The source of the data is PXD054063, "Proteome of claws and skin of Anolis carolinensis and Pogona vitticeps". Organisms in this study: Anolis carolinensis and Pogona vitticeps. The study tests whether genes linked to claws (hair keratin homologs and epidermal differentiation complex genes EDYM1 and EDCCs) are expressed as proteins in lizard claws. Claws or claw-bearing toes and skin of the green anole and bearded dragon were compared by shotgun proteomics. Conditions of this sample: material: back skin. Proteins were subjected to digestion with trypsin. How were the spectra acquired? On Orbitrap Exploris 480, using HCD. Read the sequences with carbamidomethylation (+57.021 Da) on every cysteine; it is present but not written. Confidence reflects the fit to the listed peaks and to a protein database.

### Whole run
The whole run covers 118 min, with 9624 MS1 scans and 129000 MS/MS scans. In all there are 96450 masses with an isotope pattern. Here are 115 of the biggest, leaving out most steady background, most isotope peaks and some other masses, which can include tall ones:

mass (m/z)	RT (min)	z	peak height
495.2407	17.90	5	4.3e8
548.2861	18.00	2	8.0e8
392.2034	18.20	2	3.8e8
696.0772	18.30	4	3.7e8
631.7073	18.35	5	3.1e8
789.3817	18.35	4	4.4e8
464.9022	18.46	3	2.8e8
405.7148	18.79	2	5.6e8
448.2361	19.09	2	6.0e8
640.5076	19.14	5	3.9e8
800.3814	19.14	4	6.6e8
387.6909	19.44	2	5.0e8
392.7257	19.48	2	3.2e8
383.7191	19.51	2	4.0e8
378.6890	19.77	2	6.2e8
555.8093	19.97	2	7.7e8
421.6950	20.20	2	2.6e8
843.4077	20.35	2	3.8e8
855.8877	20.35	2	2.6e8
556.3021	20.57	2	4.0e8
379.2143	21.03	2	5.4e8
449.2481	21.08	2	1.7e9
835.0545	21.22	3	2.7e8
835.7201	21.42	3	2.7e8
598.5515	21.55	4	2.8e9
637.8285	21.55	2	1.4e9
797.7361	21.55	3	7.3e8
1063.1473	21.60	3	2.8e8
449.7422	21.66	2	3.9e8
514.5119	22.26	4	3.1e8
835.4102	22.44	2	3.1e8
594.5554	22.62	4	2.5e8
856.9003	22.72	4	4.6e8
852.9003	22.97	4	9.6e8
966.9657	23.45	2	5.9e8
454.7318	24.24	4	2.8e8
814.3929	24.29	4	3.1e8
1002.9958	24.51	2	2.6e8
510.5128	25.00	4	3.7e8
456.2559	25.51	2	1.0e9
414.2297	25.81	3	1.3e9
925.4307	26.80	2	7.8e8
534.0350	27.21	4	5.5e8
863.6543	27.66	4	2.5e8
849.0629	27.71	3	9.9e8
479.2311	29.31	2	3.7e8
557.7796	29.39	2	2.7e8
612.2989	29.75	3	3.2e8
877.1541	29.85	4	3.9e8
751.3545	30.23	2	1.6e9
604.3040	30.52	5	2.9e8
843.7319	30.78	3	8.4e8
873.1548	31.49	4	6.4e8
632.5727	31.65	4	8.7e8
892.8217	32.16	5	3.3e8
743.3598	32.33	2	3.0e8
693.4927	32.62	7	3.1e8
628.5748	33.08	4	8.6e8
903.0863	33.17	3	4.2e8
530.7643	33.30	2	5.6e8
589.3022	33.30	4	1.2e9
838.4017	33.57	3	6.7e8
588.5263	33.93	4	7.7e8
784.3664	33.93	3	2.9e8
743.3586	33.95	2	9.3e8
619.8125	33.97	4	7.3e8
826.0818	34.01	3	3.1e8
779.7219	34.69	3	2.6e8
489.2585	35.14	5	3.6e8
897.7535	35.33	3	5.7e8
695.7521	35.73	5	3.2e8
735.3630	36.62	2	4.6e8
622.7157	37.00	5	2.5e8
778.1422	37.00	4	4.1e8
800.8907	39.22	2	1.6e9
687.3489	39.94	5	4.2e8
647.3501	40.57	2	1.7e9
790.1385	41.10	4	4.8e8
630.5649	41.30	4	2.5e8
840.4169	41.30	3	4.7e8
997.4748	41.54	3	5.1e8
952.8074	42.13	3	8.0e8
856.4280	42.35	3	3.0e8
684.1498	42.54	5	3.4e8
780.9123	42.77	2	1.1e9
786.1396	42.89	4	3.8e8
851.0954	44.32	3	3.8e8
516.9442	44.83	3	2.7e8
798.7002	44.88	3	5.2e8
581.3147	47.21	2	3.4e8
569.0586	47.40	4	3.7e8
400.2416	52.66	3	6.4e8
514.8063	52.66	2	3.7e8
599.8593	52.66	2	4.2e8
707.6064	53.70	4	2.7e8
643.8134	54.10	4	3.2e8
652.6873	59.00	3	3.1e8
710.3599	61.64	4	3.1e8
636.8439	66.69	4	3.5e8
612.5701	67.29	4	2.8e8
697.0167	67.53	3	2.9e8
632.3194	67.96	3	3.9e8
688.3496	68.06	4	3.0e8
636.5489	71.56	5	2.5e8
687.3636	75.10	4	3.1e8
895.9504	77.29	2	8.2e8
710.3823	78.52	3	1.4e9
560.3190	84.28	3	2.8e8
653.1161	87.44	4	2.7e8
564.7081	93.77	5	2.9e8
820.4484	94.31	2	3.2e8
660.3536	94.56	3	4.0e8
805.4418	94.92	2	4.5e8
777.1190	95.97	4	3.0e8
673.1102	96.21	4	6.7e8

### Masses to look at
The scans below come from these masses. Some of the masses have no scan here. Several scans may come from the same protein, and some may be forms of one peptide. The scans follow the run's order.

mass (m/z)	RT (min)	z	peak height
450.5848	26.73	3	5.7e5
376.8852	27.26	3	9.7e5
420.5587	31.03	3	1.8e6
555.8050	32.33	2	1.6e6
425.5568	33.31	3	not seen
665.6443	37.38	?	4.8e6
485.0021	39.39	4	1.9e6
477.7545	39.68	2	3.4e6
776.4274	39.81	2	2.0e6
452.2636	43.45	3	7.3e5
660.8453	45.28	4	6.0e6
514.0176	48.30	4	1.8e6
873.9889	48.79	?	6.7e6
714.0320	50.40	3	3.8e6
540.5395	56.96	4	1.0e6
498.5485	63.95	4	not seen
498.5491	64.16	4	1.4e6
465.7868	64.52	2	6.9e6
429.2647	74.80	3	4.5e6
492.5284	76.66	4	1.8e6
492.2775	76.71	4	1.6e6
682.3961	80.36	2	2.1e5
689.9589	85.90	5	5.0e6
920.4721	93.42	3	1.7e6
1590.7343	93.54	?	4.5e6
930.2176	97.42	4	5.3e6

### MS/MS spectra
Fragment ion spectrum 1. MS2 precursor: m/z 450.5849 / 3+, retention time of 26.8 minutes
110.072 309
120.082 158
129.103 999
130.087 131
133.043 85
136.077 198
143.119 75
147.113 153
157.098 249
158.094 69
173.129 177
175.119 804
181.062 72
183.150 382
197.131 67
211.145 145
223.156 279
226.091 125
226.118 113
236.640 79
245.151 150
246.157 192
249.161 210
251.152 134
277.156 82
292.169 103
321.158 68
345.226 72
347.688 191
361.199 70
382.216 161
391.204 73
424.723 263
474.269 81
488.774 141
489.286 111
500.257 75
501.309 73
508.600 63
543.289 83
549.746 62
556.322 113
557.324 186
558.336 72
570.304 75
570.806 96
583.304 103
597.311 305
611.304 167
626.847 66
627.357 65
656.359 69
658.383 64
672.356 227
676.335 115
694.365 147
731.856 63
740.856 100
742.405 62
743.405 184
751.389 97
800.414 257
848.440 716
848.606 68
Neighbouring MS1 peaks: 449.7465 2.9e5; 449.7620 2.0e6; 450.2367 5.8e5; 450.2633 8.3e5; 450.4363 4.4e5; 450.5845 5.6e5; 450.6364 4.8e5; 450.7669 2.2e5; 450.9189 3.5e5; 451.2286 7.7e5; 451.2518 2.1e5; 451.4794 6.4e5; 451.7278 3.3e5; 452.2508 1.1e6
Peptide candidates: {"PIYKPGPPNNPR": "almost certain"}
Protein: Titin (TTN, A0ABM5EUM0)
Peak annotations:
136.077	Imm-Y
158.094	y1-NH3
175.119	y1
183.150	a2
211.145	b2
347.688	y6^2
424.723	y8^2
488.774	y9^2
500.257	y4
570.304	y10^2
570.806	y10^2 iso1
597.311	y5
626.847	y11^2
694.365	y6
751.389	y7
848.440	y8

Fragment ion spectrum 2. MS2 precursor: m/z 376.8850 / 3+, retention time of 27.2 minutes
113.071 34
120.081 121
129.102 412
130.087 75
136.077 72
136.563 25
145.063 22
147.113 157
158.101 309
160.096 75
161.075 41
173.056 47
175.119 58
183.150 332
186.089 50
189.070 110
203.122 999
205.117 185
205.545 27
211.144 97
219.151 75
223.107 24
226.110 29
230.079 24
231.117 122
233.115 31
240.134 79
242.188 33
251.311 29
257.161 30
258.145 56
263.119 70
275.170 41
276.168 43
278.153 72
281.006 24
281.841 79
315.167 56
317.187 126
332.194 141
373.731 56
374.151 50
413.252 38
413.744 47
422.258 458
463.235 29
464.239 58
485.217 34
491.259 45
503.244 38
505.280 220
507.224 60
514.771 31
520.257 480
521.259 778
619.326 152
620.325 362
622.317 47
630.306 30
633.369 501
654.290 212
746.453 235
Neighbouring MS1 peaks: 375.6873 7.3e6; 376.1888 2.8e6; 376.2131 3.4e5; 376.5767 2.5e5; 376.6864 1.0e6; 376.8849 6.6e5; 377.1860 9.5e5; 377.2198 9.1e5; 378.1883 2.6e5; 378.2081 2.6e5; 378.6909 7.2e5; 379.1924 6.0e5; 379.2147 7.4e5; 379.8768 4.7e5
Peptide candidates: {"DGIPLKQTTR": "almost certain"}
Protein: Titin (TTN, A0ABM5EUM0)
Peak annotations:
145.063	a2
173.056	b2
175.119	y1
258.145	a3
276.168	y2
281.841	y7^3
317.187	y5^2
373.731	y6^2
413.252	y7-H2O^2
413.744	y7-NH3^2
422.258	y7^2
505.280	y4
633.369	y5
746.453	y6

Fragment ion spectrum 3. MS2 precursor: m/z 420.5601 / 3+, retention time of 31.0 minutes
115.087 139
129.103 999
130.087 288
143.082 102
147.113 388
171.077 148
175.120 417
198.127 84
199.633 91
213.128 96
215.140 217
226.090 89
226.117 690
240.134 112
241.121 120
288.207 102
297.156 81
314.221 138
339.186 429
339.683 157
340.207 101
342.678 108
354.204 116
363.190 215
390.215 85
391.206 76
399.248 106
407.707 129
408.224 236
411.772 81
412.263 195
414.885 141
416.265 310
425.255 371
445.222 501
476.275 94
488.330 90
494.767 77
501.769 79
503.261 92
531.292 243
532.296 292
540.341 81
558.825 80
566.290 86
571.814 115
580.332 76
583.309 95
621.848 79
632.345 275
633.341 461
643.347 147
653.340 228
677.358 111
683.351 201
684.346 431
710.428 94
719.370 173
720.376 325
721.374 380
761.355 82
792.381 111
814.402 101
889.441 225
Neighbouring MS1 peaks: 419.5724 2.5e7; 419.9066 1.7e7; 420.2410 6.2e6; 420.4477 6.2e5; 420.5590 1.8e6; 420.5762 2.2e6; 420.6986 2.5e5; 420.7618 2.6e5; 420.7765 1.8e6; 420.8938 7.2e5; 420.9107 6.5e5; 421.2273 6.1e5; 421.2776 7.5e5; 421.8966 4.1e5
Peptide candidates: {"KELPDGRWMK": "highly likely"}
Protein: Titin (TTN, A0ABM5EUM0)
Peak annotations:
129.103	y1-H2O
130.087	y1-NH3
147.113	y1
240.134	b2-H2O
241.121	b2-NH3
339.186	y5^2
354.204	b3-NH3
414.885	precursor-NH3^3
445.222	y7^2
501.769	y8^2
566.290	y9^2
583.309	b5
677.358	y5
792.381	y6
889.441	y7
Looks chimeric with: KAPQLSTDQLR (3+, m/z 419.57): y1 175.120, y2 288.207, y3 416.265, b4 425.255, y4 531.292, y6 719.370

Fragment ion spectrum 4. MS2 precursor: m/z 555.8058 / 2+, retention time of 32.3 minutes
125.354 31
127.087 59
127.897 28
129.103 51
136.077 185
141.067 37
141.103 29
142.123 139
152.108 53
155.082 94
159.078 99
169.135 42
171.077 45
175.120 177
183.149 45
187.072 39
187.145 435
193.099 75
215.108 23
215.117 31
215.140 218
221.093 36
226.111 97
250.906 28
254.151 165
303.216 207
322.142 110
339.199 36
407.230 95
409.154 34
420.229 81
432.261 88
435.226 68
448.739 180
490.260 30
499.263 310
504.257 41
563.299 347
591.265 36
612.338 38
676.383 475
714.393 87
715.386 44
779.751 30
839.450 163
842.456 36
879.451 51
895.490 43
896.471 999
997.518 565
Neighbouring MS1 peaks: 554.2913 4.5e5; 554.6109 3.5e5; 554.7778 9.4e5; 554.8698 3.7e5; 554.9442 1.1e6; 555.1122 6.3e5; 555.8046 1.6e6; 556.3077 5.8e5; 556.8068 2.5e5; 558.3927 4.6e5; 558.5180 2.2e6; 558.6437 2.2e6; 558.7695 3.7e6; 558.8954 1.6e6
Peptide candidates: {"ITGYIMEKR": "almost certain"}
Protein: Titin (TTN, A0ABM5EUM0)
Peak annotations:
136.077	Imm-Y
141.067	int. TG-H2O
159.078	int. TG
175.120	y1
187.145	a2
193.099	int. GY-CO
215.140	b2
221.093	int. GY
254.151	b3-H2O
303.216	y2
322.142	int. TGY
407.230	a4
420.229	y6^2
432.261	y3
435.226	b4
448.739	y7^2
490.260	y8-H2O^2
499.263	y8^2
563.299	y4
676.383	y5
839.450	y6
879.451	y7-NH3
896.471	y7
997.518	y8

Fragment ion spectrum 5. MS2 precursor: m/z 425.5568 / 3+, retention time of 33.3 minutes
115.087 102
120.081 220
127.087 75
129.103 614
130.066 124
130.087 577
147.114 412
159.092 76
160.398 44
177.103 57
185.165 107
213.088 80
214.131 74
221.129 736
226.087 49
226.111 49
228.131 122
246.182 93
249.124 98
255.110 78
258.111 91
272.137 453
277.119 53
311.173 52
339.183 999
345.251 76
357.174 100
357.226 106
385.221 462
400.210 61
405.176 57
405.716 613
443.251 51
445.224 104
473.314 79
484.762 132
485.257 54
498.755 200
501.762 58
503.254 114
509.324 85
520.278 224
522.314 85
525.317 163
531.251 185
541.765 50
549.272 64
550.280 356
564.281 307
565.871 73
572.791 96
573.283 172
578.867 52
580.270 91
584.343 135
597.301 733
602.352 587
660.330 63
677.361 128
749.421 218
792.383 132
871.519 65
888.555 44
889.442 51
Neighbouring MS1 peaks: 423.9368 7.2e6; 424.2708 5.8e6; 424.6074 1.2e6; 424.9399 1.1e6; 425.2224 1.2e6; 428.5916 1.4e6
Peptide candidates: {"RDLPDGRWMK via the M+1 peak": "almost certain"}
Protein: Titin (TTN, A0ABM5EUM0)
Peak annotations:
129.103	y1-H2O
130.087	y1-NH3
147.114	y1
159.092	Imm-W
213.088	int. PD
214.131	int. GR
255.110	b2-NH3
272.137	b2
339.183	y5^2
357.226	a3
385.221	b3
400.210	int. GRW
405.716	b7^2
445.224	y7^2
498.755	b8^2
501.762	y8^2
531.251	int. GRWM
550.280	y9-H2O^2
564.281	b9^2
580.270	b5-NH3
597.301	b5
660.330	y5-NH3
677.361	y5
792.383	y6
889.442	y7

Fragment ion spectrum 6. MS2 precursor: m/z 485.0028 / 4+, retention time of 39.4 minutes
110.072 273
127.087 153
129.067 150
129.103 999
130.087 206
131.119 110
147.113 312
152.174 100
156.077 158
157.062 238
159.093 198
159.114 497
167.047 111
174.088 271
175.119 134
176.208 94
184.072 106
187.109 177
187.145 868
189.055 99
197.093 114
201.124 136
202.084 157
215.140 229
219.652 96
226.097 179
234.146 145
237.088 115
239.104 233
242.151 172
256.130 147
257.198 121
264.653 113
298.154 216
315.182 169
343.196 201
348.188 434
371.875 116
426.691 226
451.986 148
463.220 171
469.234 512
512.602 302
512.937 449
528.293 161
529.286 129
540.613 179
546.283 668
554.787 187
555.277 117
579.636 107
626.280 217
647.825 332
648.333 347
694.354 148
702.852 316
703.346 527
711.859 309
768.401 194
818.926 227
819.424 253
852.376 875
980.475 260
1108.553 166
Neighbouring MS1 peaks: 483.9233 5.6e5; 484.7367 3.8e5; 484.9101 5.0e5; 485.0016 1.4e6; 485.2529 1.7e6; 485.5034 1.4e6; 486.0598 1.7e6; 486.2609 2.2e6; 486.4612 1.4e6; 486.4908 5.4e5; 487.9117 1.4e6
Peptide candidates: {"NSVTLQWKKPEYDGGSK": "almost certain"}
Protein: Titin (TTN, A0ABM5EUM0)
Peak annotations:
129.103	y1-H2O
130.087	y1-NH3
147.113	y1
159.093	Imm-W
159.114	int. SV-CO
174.088	a2
184.072	b2-H2O
187.109	int. SV
187.145	int. TL-CO
201.124	int. VT
202.084	b2
215.140	int. TL
234.146	y2
242.151	int. LQ
257.198	int. KK
315.182	int. WK
348.188	y4
426.691	y8^2
463.220	y5
512.602	y13^3
512.937	y13^3 iso1
546.283	y14^3
554.787	y10^2
626.280	y6
647.825	y11^2
702.852	y12-H2O^2
703.346	y12-NH3^2
711.859	y12^2
768.401	y13^2
818.926	y14^2
819.424	y14^2 iso1
852.376	y8
980.475	y9
1108.553	y10

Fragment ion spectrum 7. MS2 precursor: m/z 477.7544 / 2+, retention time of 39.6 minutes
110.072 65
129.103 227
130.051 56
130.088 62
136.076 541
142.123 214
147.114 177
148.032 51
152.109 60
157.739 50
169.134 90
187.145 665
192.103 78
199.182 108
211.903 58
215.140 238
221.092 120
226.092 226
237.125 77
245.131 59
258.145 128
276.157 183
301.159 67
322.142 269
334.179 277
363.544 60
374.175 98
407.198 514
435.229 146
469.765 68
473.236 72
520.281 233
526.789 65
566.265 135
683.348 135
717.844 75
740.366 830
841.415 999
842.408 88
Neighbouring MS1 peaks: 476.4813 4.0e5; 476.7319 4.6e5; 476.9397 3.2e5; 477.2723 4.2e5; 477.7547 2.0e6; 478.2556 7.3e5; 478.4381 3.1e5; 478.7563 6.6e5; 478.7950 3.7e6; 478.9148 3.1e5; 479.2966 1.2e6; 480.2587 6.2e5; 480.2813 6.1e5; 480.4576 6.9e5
Relative to scan 4, this peptide measures about 156.10 Da lighter. The peaks in common include scan 4's b2 and b4. Shifted by that mass: that scan's y2 to 147.114 (y1 here), y3 to 276.157 (y2 here), y4 to 407.198 (y3 here), y5 to 520.281 (y4 here), y6 to 683.348 (y5 here).
Peptide candidates: {"ITGYIMEK": "almost certain"}
Protein: Titin (TTN, A0ABM5EUM0)
Peak annotations:
129.103	y1-H2O
130.088	y1-NH3
136.076	Imm-Y
147.114	y1
187.145	a2
215.140	b2
221.092	int. GY
245.131	int. IM
258.145	y2-H2O
276.157	y2
322.142	int. TGY
334.179	int. GYI
374.175	int. IME
407.198	y3
435.229	b4
520.281	y4
683.348	y5
740.366	y6
841.415	y7

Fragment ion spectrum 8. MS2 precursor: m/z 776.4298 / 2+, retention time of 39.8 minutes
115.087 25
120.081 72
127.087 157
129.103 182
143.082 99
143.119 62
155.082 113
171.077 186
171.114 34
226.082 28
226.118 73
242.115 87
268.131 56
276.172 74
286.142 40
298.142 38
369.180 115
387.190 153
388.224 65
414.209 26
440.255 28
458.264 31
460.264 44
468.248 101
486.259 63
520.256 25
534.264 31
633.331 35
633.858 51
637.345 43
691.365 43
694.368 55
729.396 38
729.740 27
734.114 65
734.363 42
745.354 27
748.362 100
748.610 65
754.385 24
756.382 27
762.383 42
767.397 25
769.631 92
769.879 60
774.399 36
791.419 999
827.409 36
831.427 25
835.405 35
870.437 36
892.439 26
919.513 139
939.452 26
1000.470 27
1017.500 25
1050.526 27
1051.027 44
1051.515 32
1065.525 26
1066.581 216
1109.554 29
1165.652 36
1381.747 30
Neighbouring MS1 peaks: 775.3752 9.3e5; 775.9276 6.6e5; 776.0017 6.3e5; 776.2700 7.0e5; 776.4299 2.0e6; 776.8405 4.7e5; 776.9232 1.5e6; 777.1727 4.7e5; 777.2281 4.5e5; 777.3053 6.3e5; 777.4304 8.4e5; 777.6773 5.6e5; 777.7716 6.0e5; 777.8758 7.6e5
Peptide candidates: {"AVDTVFKPGPPGNPR": "highly likely"}
Protein: Titin (TTN, A0ABM5EUM0)
Peak annotations:
120.081	Imm-F
127.087	int. PG-CO
143.119	a2
155.082	int. PG
171.114	b2
268.131	b3-H2O
276.172	int. FK
286.142	b3
369.180	b4-H2O
387.190	b4
458.264	a5
460.264	y9^2
468.248	b5-H2O
486.259	b5
520.256	int. PGPPGN
633.331	b6
633.858	y12^2
637.345	y6
691.365	y13^2
694.368	y7
774.399	y8-NH3
791.419	y8
919.513	y9
1066.581	y10
1165.652	y11
1381.747	y13

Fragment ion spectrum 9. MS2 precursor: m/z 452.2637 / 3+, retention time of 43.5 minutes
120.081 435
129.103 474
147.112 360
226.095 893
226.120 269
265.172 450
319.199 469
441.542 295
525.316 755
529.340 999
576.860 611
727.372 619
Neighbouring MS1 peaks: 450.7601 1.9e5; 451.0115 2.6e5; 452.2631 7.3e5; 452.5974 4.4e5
Peptide candidates: {"SDPRSLAVPITAK": "highly likely"}
Protein: Titin (TTN, A0ABM5EUM0)
Peak annotations:
129.103	y1-H2O
147.112	y1
265.172	y5^2
319.199	y3
525.316	int. PRSLA
529.340	y5
576.860	y11^2
727.372	b7

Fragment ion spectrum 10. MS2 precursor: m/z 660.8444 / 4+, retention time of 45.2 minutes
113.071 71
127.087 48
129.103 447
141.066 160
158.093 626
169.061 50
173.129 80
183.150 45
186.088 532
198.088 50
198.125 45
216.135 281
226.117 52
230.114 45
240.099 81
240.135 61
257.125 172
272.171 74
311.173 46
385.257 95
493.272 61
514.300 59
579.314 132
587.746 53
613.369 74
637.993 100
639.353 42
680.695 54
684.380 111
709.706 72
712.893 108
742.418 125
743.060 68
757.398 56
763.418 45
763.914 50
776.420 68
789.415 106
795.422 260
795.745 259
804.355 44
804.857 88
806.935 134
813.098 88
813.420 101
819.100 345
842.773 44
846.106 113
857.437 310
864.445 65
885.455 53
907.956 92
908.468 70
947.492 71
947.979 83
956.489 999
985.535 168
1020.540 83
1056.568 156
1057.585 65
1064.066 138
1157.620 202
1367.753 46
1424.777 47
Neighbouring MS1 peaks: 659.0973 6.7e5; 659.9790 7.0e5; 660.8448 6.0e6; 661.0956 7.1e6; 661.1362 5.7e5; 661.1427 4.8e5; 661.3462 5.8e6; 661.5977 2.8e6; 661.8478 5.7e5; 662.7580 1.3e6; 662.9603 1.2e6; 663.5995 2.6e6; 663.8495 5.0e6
Peptide candidates: {"NAAGTVSKPSDSTGPITAKDEVELPR": "almost certain"}
Protein: Titin (TTN, A0ABM5EUM0)
Peak annotations:
158.093	a2
169.061	b2-NH3
186.088	b2
198.125	int. SK-H2O
216.135	int. SK
230.114	int. AGT
240.099	b3-NH3
257.125	b3
272.171	y2
385.257	y3
493.272	y8^2
514.300	y4
579.314	y10^2
613.369	y5
637.993	y18^3
680.695	y19^3
684.380	y12^2
709.706	y20^3
712.893	y13^2
742.418	y6
763.418	y14^2
763.914	y14^2 iso1
776.420	y22^3
795.422	y23^3
806.935	y15^2
819.100	y24^3
842.773	y25^3
857.437	y7
864.445	y16^2
907.956	y17^2
947.492	y18-H2O^2
947.979	y18-NH3^2
956.489	y18^2
985.535	y8
1020.540	y19^2
1056.568	y9
1064.066	y20^2
1157.620	y10
1367.753	y12
1424.777	y13

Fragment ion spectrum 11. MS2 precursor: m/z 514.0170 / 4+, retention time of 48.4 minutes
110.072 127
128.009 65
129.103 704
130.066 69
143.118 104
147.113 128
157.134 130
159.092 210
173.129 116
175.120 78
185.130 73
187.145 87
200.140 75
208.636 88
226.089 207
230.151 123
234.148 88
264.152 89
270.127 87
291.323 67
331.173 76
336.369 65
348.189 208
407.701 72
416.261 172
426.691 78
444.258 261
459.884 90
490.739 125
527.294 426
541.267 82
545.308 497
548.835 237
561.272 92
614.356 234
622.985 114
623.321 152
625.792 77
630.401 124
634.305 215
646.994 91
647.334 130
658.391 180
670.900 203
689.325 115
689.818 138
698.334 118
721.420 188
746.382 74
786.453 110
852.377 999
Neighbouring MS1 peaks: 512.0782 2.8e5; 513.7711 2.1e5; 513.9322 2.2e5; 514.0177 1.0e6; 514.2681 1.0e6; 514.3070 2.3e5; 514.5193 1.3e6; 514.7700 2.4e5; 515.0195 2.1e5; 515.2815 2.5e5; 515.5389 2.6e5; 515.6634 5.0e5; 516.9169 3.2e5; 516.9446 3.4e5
Peptide candidates: {"RSSITLQWTKPEYDGGSK": "almost certain"}
Protein: Titin (TTN, A0ABM5EUM0)
Peak annotations:
129.103	y1-H2O
147.113	y1
159.092	Imm-W
230.151	int. TK
234.148	y2
264.152	b5-H2O^2
331.173	b3
348.189	y4
416.261	a4
426.691	y8^2
444.258	b4
490.739	y9^2
527.294	b5-H2O
541.267	y10^2
545.308	b5
625.792	y11-NH3^2
630.401	a6
634.305	y11^2
658.391	b6
689.325	y12-H2O^2
689.818	y12-NH3^2
698.334	y12^2
786.453	b7
852.377	y8

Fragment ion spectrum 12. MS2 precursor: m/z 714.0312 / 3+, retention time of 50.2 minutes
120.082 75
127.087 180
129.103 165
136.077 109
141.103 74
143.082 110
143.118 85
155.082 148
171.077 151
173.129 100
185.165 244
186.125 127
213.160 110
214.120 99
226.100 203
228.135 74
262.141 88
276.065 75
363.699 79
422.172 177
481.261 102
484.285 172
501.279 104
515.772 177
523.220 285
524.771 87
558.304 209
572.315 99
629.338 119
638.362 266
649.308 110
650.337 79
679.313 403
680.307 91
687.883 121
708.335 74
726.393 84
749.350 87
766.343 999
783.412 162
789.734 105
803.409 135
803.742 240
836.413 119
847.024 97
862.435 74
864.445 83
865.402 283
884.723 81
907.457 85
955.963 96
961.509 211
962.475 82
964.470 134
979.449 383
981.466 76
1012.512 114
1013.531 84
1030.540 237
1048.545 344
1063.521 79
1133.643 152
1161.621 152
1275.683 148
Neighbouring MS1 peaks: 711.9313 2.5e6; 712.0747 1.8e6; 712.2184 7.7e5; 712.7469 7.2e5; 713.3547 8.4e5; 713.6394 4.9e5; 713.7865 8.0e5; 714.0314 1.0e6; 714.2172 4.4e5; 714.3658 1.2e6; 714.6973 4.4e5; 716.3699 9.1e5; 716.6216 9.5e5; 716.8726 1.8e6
Peptide candidates: {"VLDRPGPPESINVSGVTCDK": "almost certain"}
Protein: Titin (TTN, A0ABM5EUM0)
Peak annotations:
127.087	int. PG-CO
129.103	y1-H2O
155.082	int. PG
185.165	a2
186.125	int. NV-CO
213.160	b2
214.120	int. NV
228.135	int. IN
262.141	y2
276.065	int. CD
422.172	y3
481.261	b9^2
484.285	b4
515.772	b10-H2O^2
523.220	y4
524.771	b10^2
572.315	b11-H2O^2
629.338	b12-H2O^2
638.362	b6
679.313	y6
687.883	b13^2
766.343	y7
865.402	y8
955.963	y18-NH3^2
961.509	b9
964.470	y18^2
979.449	y9
1030.540	b10-H2O
1048.545	b10
1161.621	b11
1275.683	b12

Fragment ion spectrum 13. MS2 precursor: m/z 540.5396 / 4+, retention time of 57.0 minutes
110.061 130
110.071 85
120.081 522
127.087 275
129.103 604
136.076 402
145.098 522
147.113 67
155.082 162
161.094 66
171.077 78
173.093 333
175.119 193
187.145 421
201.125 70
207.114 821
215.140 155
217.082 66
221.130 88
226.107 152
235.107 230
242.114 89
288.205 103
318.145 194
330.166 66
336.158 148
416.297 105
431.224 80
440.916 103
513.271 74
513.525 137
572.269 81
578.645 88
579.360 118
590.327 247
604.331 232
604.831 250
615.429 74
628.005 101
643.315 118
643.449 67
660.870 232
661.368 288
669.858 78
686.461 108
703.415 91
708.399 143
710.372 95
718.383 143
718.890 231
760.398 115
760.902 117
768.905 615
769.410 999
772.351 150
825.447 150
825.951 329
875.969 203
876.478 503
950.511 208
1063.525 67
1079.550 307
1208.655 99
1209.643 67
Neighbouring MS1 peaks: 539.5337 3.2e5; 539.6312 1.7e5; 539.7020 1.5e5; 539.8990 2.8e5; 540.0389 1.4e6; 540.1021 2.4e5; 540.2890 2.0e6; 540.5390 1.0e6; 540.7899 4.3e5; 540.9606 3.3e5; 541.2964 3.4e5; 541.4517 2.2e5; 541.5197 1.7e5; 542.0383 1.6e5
Peptide candidates: {"ATSFTITDLKENQEYKIR via the M+2 peak": "almost certain"}
Protein: Titin (TTN, A0ABM5EUM0)
Peak annotations:
120.081	Imm-F
136.076	Imm-Y
145.098	a2
155.082	b2-H2O
173.093	b2
175.119	y1
242.114	b3-H2O
288.205	y2
318.145	int. TSF-H2O
330.166	int. ITD
336.158	int. TSF
416.297	y3
440.916	y10^3
579.360	y4
604.331	y9^2
604.831	y9^2 iso1
660.870	y10^2
661.368	y10^2 iso1
708.399	y5
718.383	y11^2
718.890	y11^2 iso1
760.398	y12-NH3^2
760.902	y12-NH3^2 iso1
768.905	y12^2
769.410	y12^2 iso1
825.447	y13^2
825.951	y13^2 iso1
875.969	y14^2
876.478	y14^2 iso1
950.511	y7
1079.550	y8

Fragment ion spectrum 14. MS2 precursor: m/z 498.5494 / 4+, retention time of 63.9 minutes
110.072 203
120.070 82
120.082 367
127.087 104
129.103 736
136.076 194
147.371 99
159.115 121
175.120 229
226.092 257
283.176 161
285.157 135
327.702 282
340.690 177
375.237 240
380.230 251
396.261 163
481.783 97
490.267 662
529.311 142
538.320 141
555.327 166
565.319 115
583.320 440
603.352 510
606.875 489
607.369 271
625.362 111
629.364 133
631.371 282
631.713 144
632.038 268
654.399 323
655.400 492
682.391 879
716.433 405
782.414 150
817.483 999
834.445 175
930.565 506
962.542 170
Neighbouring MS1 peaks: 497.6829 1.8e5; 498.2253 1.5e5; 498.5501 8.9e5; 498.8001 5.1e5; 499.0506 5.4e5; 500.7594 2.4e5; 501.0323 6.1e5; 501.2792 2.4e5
Peptide candidates: {"VSERPLPPGKITLLDVTR": "almost certain"}
Protein: Titin (TTN, A0ABM5EUM0)
Peak annotations:
159.115	a2
175.120	y1
283.176	int. PGK
285.157	b5^2
375.237	y3
380.230	int. PPGK
396.261	int. PGKI
490.267	y4
603.352	y5
606.875	y11^2
631.371	y17^3
654.399	a6
655.400	y12^2
682.391	b6
716.433	y6
817.483	y7
930.565	y8

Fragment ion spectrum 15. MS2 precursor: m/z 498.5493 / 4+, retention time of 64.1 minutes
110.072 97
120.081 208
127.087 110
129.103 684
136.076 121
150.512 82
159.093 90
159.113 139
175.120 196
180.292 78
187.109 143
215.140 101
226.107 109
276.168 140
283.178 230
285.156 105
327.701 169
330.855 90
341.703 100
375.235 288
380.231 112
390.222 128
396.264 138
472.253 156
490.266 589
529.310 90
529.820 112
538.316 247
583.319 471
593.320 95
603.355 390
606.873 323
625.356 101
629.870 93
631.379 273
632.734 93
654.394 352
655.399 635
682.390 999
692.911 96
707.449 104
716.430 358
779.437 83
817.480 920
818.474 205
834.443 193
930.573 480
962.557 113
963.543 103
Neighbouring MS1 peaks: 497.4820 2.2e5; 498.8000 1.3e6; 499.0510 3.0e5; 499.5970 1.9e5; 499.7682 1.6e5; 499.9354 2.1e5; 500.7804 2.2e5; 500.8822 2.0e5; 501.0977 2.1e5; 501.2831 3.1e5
Same precursor as scan 14 and at about the same time. The peaks in common include that scan's y4, y5, y6, y7, y8, y11^2, y12^2 and y17^3.
Peptide candidates: {"VSERPLPPGKITLLDVTR": "almost certain"}
Protein: Titin (TTN, A0ABM5EUM0)
Peak annotations:
159.113	a2
175.120	y1
187.109	b2
215.140	int. IT
276.168	y2
283.178	int. PGK
285.156	b5^2
341.703	b6^2
375.235	y3
380.231	int. PPGK
390.222	b7^2
396.264	int. PGKI
472.253	b4
490.266	y4
603.355	y5
606.873	y11^2
629.870	b12-NH3^2
631.379	y17^3
654.394	a6
655.399	y12^2
682.390	b6
716.430	y6
779.437	b7
817.480	y7
930.573	y8

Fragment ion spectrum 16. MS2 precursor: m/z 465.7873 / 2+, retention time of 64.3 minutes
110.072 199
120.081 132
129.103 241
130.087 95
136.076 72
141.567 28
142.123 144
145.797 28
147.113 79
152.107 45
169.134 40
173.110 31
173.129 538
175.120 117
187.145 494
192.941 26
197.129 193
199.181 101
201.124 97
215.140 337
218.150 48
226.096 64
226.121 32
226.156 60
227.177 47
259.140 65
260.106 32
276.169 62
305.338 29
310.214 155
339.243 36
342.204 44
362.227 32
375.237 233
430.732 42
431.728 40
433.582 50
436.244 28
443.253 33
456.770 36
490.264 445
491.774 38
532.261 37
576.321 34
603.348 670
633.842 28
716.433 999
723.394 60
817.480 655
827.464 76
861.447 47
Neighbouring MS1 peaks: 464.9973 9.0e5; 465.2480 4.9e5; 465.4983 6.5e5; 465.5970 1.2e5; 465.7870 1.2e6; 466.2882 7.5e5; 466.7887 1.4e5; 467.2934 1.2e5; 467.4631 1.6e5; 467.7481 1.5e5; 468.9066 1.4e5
Compared with scan 15, this peptide measures about 1060.61 Da lighter. The peaks in common include that scan's y1, y2, y3, y4, y5, y6 and y7.
Peptide candidates: {"ITLLDVTR": "almost certain"}
Protein: Titin (TTN, A0ABM5EUM0)
Peak annotations:
173.129	int. VT-CO
175.120	y1
187.145	a2
197.129	b2-H2O
199.181	int. LL-CO
201.124	int. VT
215.140	b2
227.177	int. LL
259.140	y2-NH3
276.169	y2
310.214	b3-H2O
342.204	int. LLD
375.237	y3
443.253	int. TLLD
490.264	y4
603.348	y5
716.433	y6
817.480	y7

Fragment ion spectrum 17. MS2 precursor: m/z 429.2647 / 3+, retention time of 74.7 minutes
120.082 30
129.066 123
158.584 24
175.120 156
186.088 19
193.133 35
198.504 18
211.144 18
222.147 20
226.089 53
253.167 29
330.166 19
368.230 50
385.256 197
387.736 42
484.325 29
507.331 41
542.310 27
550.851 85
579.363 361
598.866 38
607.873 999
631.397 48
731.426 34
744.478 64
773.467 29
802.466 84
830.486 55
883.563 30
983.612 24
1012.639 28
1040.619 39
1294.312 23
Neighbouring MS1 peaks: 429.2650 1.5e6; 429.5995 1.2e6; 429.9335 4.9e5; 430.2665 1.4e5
Peptide candidates: {"AGGSLRLFVPIR": "almost certain"}
Protein: Titin (TTN, A0ABM5EUM0)
Peak annotations:
120.082	Imm-F
129.066	b2
175.120	y1
186.088	b3
193.133	y3^2
211.144	int. PI
368.230	y3-NH3
385.256	y3
484.325	y4
507.331	y8^2
542.310	b6
550.851	y9^2
579.363	y10^2
598.866	y11-H2O^2
607.873	y11^2
631.397	y5
744.478	y6
802.466	b8
883.563	y7-NH3

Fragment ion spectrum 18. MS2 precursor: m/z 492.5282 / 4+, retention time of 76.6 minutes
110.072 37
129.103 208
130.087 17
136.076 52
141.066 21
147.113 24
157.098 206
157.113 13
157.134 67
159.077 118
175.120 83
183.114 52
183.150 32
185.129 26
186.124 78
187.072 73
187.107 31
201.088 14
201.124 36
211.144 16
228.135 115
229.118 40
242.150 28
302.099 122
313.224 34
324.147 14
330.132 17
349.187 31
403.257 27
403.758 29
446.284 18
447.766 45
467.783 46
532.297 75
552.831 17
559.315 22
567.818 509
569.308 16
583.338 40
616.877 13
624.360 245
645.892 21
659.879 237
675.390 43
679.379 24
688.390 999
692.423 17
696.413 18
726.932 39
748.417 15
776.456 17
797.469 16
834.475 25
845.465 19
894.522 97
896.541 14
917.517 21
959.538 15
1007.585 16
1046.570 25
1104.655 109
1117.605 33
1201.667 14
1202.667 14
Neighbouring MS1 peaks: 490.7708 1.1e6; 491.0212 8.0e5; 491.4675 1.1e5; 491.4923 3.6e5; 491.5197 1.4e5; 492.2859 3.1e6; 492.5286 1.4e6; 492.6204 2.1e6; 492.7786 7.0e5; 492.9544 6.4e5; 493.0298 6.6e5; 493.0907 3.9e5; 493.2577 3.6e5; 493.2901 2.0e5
Peptide candidates: {"IDADVYGKPLPTIHWLK via the M+1 peak": "highly likely"}
Protein: Titin (TTN, A0ABM5EUM0)
Peak annotations:
110.072	Imm-H
129.103	y1-H2O
130.087	y1-NH3
136.076	Imm-Y
147.113	y1
201.124	a2
229.118	b2
446.284	y3
447.766	y7^2
552.831	y9^2
583.338	y4
616.877	y10^2
679.379	y5-NH3
696.413	y5
726.932	y12^2
776.456	y13^2
797.469	y6
894.522	y7
1007.585	y8
1104.655	y9

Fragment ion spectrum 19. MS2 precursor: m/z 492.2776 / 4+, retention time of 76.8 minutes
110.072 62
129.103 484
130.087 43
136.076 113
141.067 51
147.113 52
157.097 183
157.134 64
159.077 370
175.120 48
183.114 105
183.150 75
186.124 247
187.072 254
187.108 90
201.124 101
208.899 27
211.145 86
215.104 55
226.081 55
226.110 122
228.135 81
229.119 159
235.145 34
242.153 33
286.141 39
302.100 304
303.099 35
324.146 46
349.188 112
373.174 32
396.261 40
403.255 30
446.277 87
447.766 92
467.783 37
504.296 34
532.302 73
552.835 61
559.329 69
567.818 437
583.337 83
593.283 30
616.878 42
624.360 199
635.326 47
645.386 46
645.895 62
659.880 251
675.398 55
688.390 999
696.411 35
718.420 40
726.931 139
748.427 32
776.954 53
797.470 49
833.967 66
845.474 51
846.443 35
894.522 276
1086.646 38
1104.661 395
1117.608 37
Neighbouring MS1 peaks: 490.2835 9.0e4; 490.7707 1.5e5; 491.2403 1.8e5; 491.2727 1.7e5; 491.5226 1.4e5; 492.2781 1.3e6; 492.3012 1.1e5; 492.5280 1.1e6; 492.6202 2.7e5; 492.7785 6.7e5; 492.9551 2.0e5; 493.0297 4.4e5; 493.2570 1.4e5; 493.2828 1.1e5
Peptide candidates: {"IDADVYGKPLPTIHWLK": "almost certain"}
Protein: Titin (TTN, A0ABM5EUM0)
Peak annotations:
110.072	Imm-H
129.103	y1-H2O
130.087	y1-NH3
136.076	Imm-Y
147.113	y1
201.124	a2
229.119	b2
286.141	int. ADV
302.100	int. DAD
349.188	int. YGK
396.261	int. GKPL
446.277	y3
447.766	y7^2
552.835	y9^2
583.337	y4
616.878	y10^2
645.386	y11^2
696.411	y5
718.420	y12-NH3^2
726.931	y12^2
797.470	y6
833.967	y14^2
894.522	y7
1086.646	y9-H2O
1104.661	y9

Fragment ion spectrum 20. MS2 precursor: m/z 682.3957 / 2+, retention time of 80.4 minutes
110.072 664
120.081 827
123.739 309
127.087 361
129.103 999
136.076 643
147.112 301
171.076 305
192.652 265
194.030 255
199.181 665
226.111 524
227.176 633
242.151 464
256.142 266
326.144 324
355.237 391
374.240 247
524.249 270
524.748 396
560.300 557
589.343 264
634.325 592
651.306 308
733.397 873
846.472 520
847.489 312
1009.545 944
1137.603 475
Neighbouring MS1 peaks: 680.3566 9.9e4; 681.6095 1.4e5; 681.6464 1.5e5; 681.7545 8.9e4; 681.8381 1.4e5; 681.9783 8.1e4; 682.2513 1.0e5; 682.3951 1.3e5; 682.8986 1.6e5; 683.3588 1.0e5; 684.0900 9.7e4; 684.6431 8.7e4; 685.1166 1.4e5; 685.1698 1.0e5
Peptide candidates: {"ILQYIVEMQVK": "highly likely"}
Protein: Titin (TTN, A0ABM5EUM0)
Peak annotations:
129.103	y1-H2O
136.076	Imm-Y
147.112	y1
199.181	a2
227.176	b2
242.151	int. LQ
355.237	b3
374.240	y3
560.300	y9-H2O^2
634.325	y5
733.397	y6
846.472	y7
1009.545	y8
1137.603	y9

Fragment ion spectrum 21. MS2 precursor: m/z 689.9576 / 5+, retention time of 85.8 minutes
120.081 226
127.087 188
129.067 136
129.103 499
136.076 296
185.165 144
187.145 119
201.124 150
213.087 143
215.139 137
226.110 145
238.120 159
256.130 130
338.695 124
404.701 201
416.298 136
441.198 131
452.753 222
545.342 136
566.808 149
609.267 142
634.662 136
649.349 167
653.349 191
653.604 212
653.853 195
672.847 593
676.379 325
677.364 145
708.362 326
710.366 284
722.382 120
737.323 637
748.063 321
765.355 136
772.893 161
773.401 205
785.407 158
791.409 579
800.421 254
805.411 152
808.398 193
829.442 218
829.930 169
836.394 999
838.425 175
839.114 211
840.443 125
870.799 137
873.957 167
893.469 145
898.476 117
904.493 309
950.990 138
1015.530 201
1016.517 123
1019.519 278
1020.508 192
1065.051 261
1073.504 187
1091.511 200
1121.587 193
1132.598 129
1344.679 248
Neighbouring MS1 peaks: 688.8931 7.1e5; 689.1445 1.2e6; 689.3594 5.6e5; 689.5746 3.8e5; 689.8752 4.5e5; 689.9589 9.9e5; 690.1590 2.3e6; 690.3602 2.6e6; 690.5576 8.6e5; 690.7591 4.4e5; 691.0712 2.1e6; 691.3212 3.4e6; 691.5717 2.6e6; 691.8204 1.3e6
Peptide candidates: {"AGVGEHADVPGTIIVEDKLEAPDLDLDMELRK": "almost certain"}
Protein: Titin (TTN, A0ABM5EUM0)
Peak annotations:
129.067	b2
129.103	y1-H2O
187.145	int. TI-CO
213.087	int. PD
215.139	int. TI
238.120	int. PGT-H2O
256.130	int. PGT
338.695	y5^2
416.298	y3
441.198	int. PDLD
452.753	y7^2
545.342	y4
566.808	y9^2
634.662	b19^3
672.847	y11^2
676.379	y5
708.362	y12^2
710.366	y18^3
737.323	b8
748.063	y19^3
772.893	y13^2
773.401	b16^2
791.409	y6
808.398	a9
829.442	y14^2
836.394	b9
870.799	y23^3
893.469	y15^2
904.493	y7
950.990	y16^2
1019.519	y8
1065.051	y18^2
1073.504	b12-H2O
1091.511	b12
1121.587	y19^2
1132.598	y9
1344.679	y11

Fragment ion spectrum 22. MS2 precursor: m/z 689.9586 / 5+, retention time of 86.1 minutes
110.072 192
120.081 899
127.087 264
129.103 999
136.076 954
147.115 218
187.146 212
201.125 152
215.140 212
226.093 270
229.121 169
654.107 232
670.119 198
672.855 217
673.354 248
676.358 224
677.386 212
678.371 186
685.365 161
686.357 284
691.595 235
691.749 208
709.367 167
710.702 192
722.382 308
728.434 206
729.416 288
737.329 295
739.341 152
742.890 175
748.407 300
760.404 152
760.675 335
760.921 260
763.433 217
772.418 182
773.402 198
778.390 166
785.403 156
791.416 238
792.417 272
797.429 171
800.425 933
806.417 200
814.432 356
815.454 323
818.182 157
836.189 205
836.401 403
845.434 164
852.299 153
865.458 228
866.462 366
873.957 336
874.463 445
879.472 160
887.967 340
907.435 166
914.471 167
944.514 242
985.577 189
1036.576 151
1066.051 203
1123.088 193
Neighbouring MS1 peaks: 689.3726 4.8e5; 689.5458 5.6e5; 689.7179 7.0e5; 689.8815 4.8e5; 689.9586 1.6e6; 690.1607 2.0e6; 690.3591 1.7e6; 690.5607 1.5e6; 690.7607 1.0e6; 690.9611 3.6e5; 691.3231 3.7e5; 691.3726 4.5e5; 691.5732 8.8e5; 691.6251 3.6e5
The same precursor as scan 21 and at about the same time. The peaks in common include scan 21's b8, b9, b16^2, y6 and y11^2.
Peptide candidates: {"AGVGEHADVPGTIIVEDKLEAPDLDLDMELRK": "about even"}
Protein: Titin (TTN, A0ABM5EUM0), if the peptide is right
Peak annotations:
110.072	Imm-H
129.103	y1-H2O
147.115	y1
672.855	y11^2
673.354	y11^2 iso1
686.357	precursor-H2O^5
737.329	b8
773.402	b16^2
791.416	y6
836.401	b9

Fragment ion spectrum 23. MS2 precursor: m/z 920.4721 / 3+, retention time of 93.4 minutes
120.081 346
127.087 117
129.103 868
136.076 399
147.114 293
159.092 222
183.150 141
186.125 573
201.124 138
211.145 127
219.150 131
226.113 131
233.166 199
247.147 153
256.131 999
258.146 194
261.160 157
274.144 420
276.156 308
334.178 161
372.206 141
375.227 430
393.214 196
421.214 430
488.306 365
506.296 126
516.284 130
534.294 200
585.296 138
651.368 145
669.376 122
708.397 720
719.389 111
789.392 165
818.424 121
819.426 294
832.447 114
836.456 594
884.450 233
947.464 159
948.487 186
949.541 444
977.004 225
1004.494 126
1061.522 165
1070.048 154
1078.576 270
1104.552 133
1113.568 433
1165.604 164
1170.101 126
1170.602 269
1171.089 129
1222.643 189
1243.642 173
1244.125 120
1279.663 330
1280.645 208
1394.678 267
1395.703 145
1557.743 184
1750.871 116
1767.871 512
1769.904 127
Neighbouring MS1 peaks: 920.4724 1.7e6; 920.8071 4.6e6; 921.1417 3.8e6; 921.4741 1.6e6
Peptide candidates: {"SSVFLSWGKPIYDGGSEIQGYIVEK": "almost certain"}
Protein: Titin (TTN, A0ABM5EUM0)
Peak annotations:
120.081	Imm-F
129.103	y1-H2O
136.076	Imm-Y
147.114	y1
159.092	Imm-W
183.150	int. PI-CO
186.125	int. GK
201.124	int. LS
211.145	int. PI
219.150	int. VF-CO
233.166	int. FL-CO
247.147	int. VF
256.131	b3-H2O
258.146	y2-H2O
261.160	int. FL
274.144	b3
276.156	y2
334.178	int. SVF
372.206	int. WGK
375.227	y3
393.214	a4
421.214	b4
488.306	y4
516.284	b5-H2O
534.294	b5
651.368	y5
708.397	y6
789.392	b7-H2O
818.424	y7-H2O
819.426	y7-NH3
836.456	y7
884.450	y16^2
948.487	y17^2
949.541	y8
977.004	y18^2
1061.522	y19-NH3^2
1070.048	y19^2
1078.576	y9
1104.552	y20-H2O^2
1113.568	y20^2
1165.604	y10
1170.101	y21^2
1170.602	y21^2 iso1
1222.643	y11
1243.642	y22^2
1279.663	y12
1394.678	y13
1557.743	y14
1750.871	y16-NH3
1767.871	y16

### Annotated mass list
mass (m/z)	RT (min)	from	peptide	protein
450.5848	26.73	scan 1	PIYKPGPPNNPR	TTN
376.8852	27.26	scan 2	DGIPLKQTTR	TTN
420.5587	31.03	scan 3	KELPDGRWMK	TTN
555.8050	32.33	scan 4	ITGYIMEKR	TTN
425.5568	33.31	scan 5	RDLPDGRWMK via the M+1 peak	TTN
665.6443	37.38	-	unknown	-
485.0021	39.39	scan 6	NSVTLQWKKPEYDGGSK	TTN
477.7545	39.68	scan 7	ITGYIMEK	TTN
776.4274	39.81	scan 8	AVDTVFKPGPPGNPR	TTN
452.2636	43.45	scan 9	SDPRSLAVPITAK	TTN
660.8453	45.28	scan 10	NAAGTVSKPSDSTGPITAKDEVELPR	TTN
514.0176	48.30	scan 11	RSSITLQWTKPEYDGGSK	TTN
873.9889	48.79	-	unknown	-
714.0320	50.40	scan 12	VLDRPGPPESINVSGVTCDK	TTN
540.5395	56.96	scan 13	ATSFTITDLKENQEYKIR via the M+2 peak	TTN
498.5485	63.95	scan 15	VSERPLPPGKITLLDVTR	TTN
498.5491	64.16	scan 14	VSERPLPPGKITLLDVTR	TTN
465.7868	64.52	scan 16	ITLLDVTR	TTN
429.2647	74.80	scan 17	AGGSLRLFVPIR	TTN
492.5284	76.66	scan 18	IDADVYGKPLPTIHWLK via the M+1 peak	TTN
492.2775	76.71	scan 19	IDADVYGKPLPTIHWLK	TTN
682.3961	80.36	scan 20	ILQYIVEMQVK	TTN
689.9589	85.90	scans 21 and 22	AGVGEHADVPGTIIVEDKLEAPDLDLDMELRK	TTN
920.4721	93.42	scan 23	SSVFLSWGKPIYDGGSEIQGYIVEK	TTN
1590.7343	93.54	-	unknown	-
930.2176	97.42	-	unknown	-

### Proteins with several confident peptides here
- Scans 1, 2, 3, 4, 5, 6, 7, 8, 9, 10, 11, 12, 13, 14, 15, 16, 17, 18, 19, 20, 21 and 23: 20 peptides of Titin (TTN, A0ABM5EUM0). These scans cover residues 23823-23837, 23887-23904, 24119-24136, 24527-24543, 24552-24561, 24637-24653, 24908-24919, 24926-24950, 24993-25024, 25030-25041, 25236-25246, 25286-25298, 25340-25349, 25608-25643, 25673-25698 and 25789-25808 of its 35318 residues. Scan 22 may belong here too.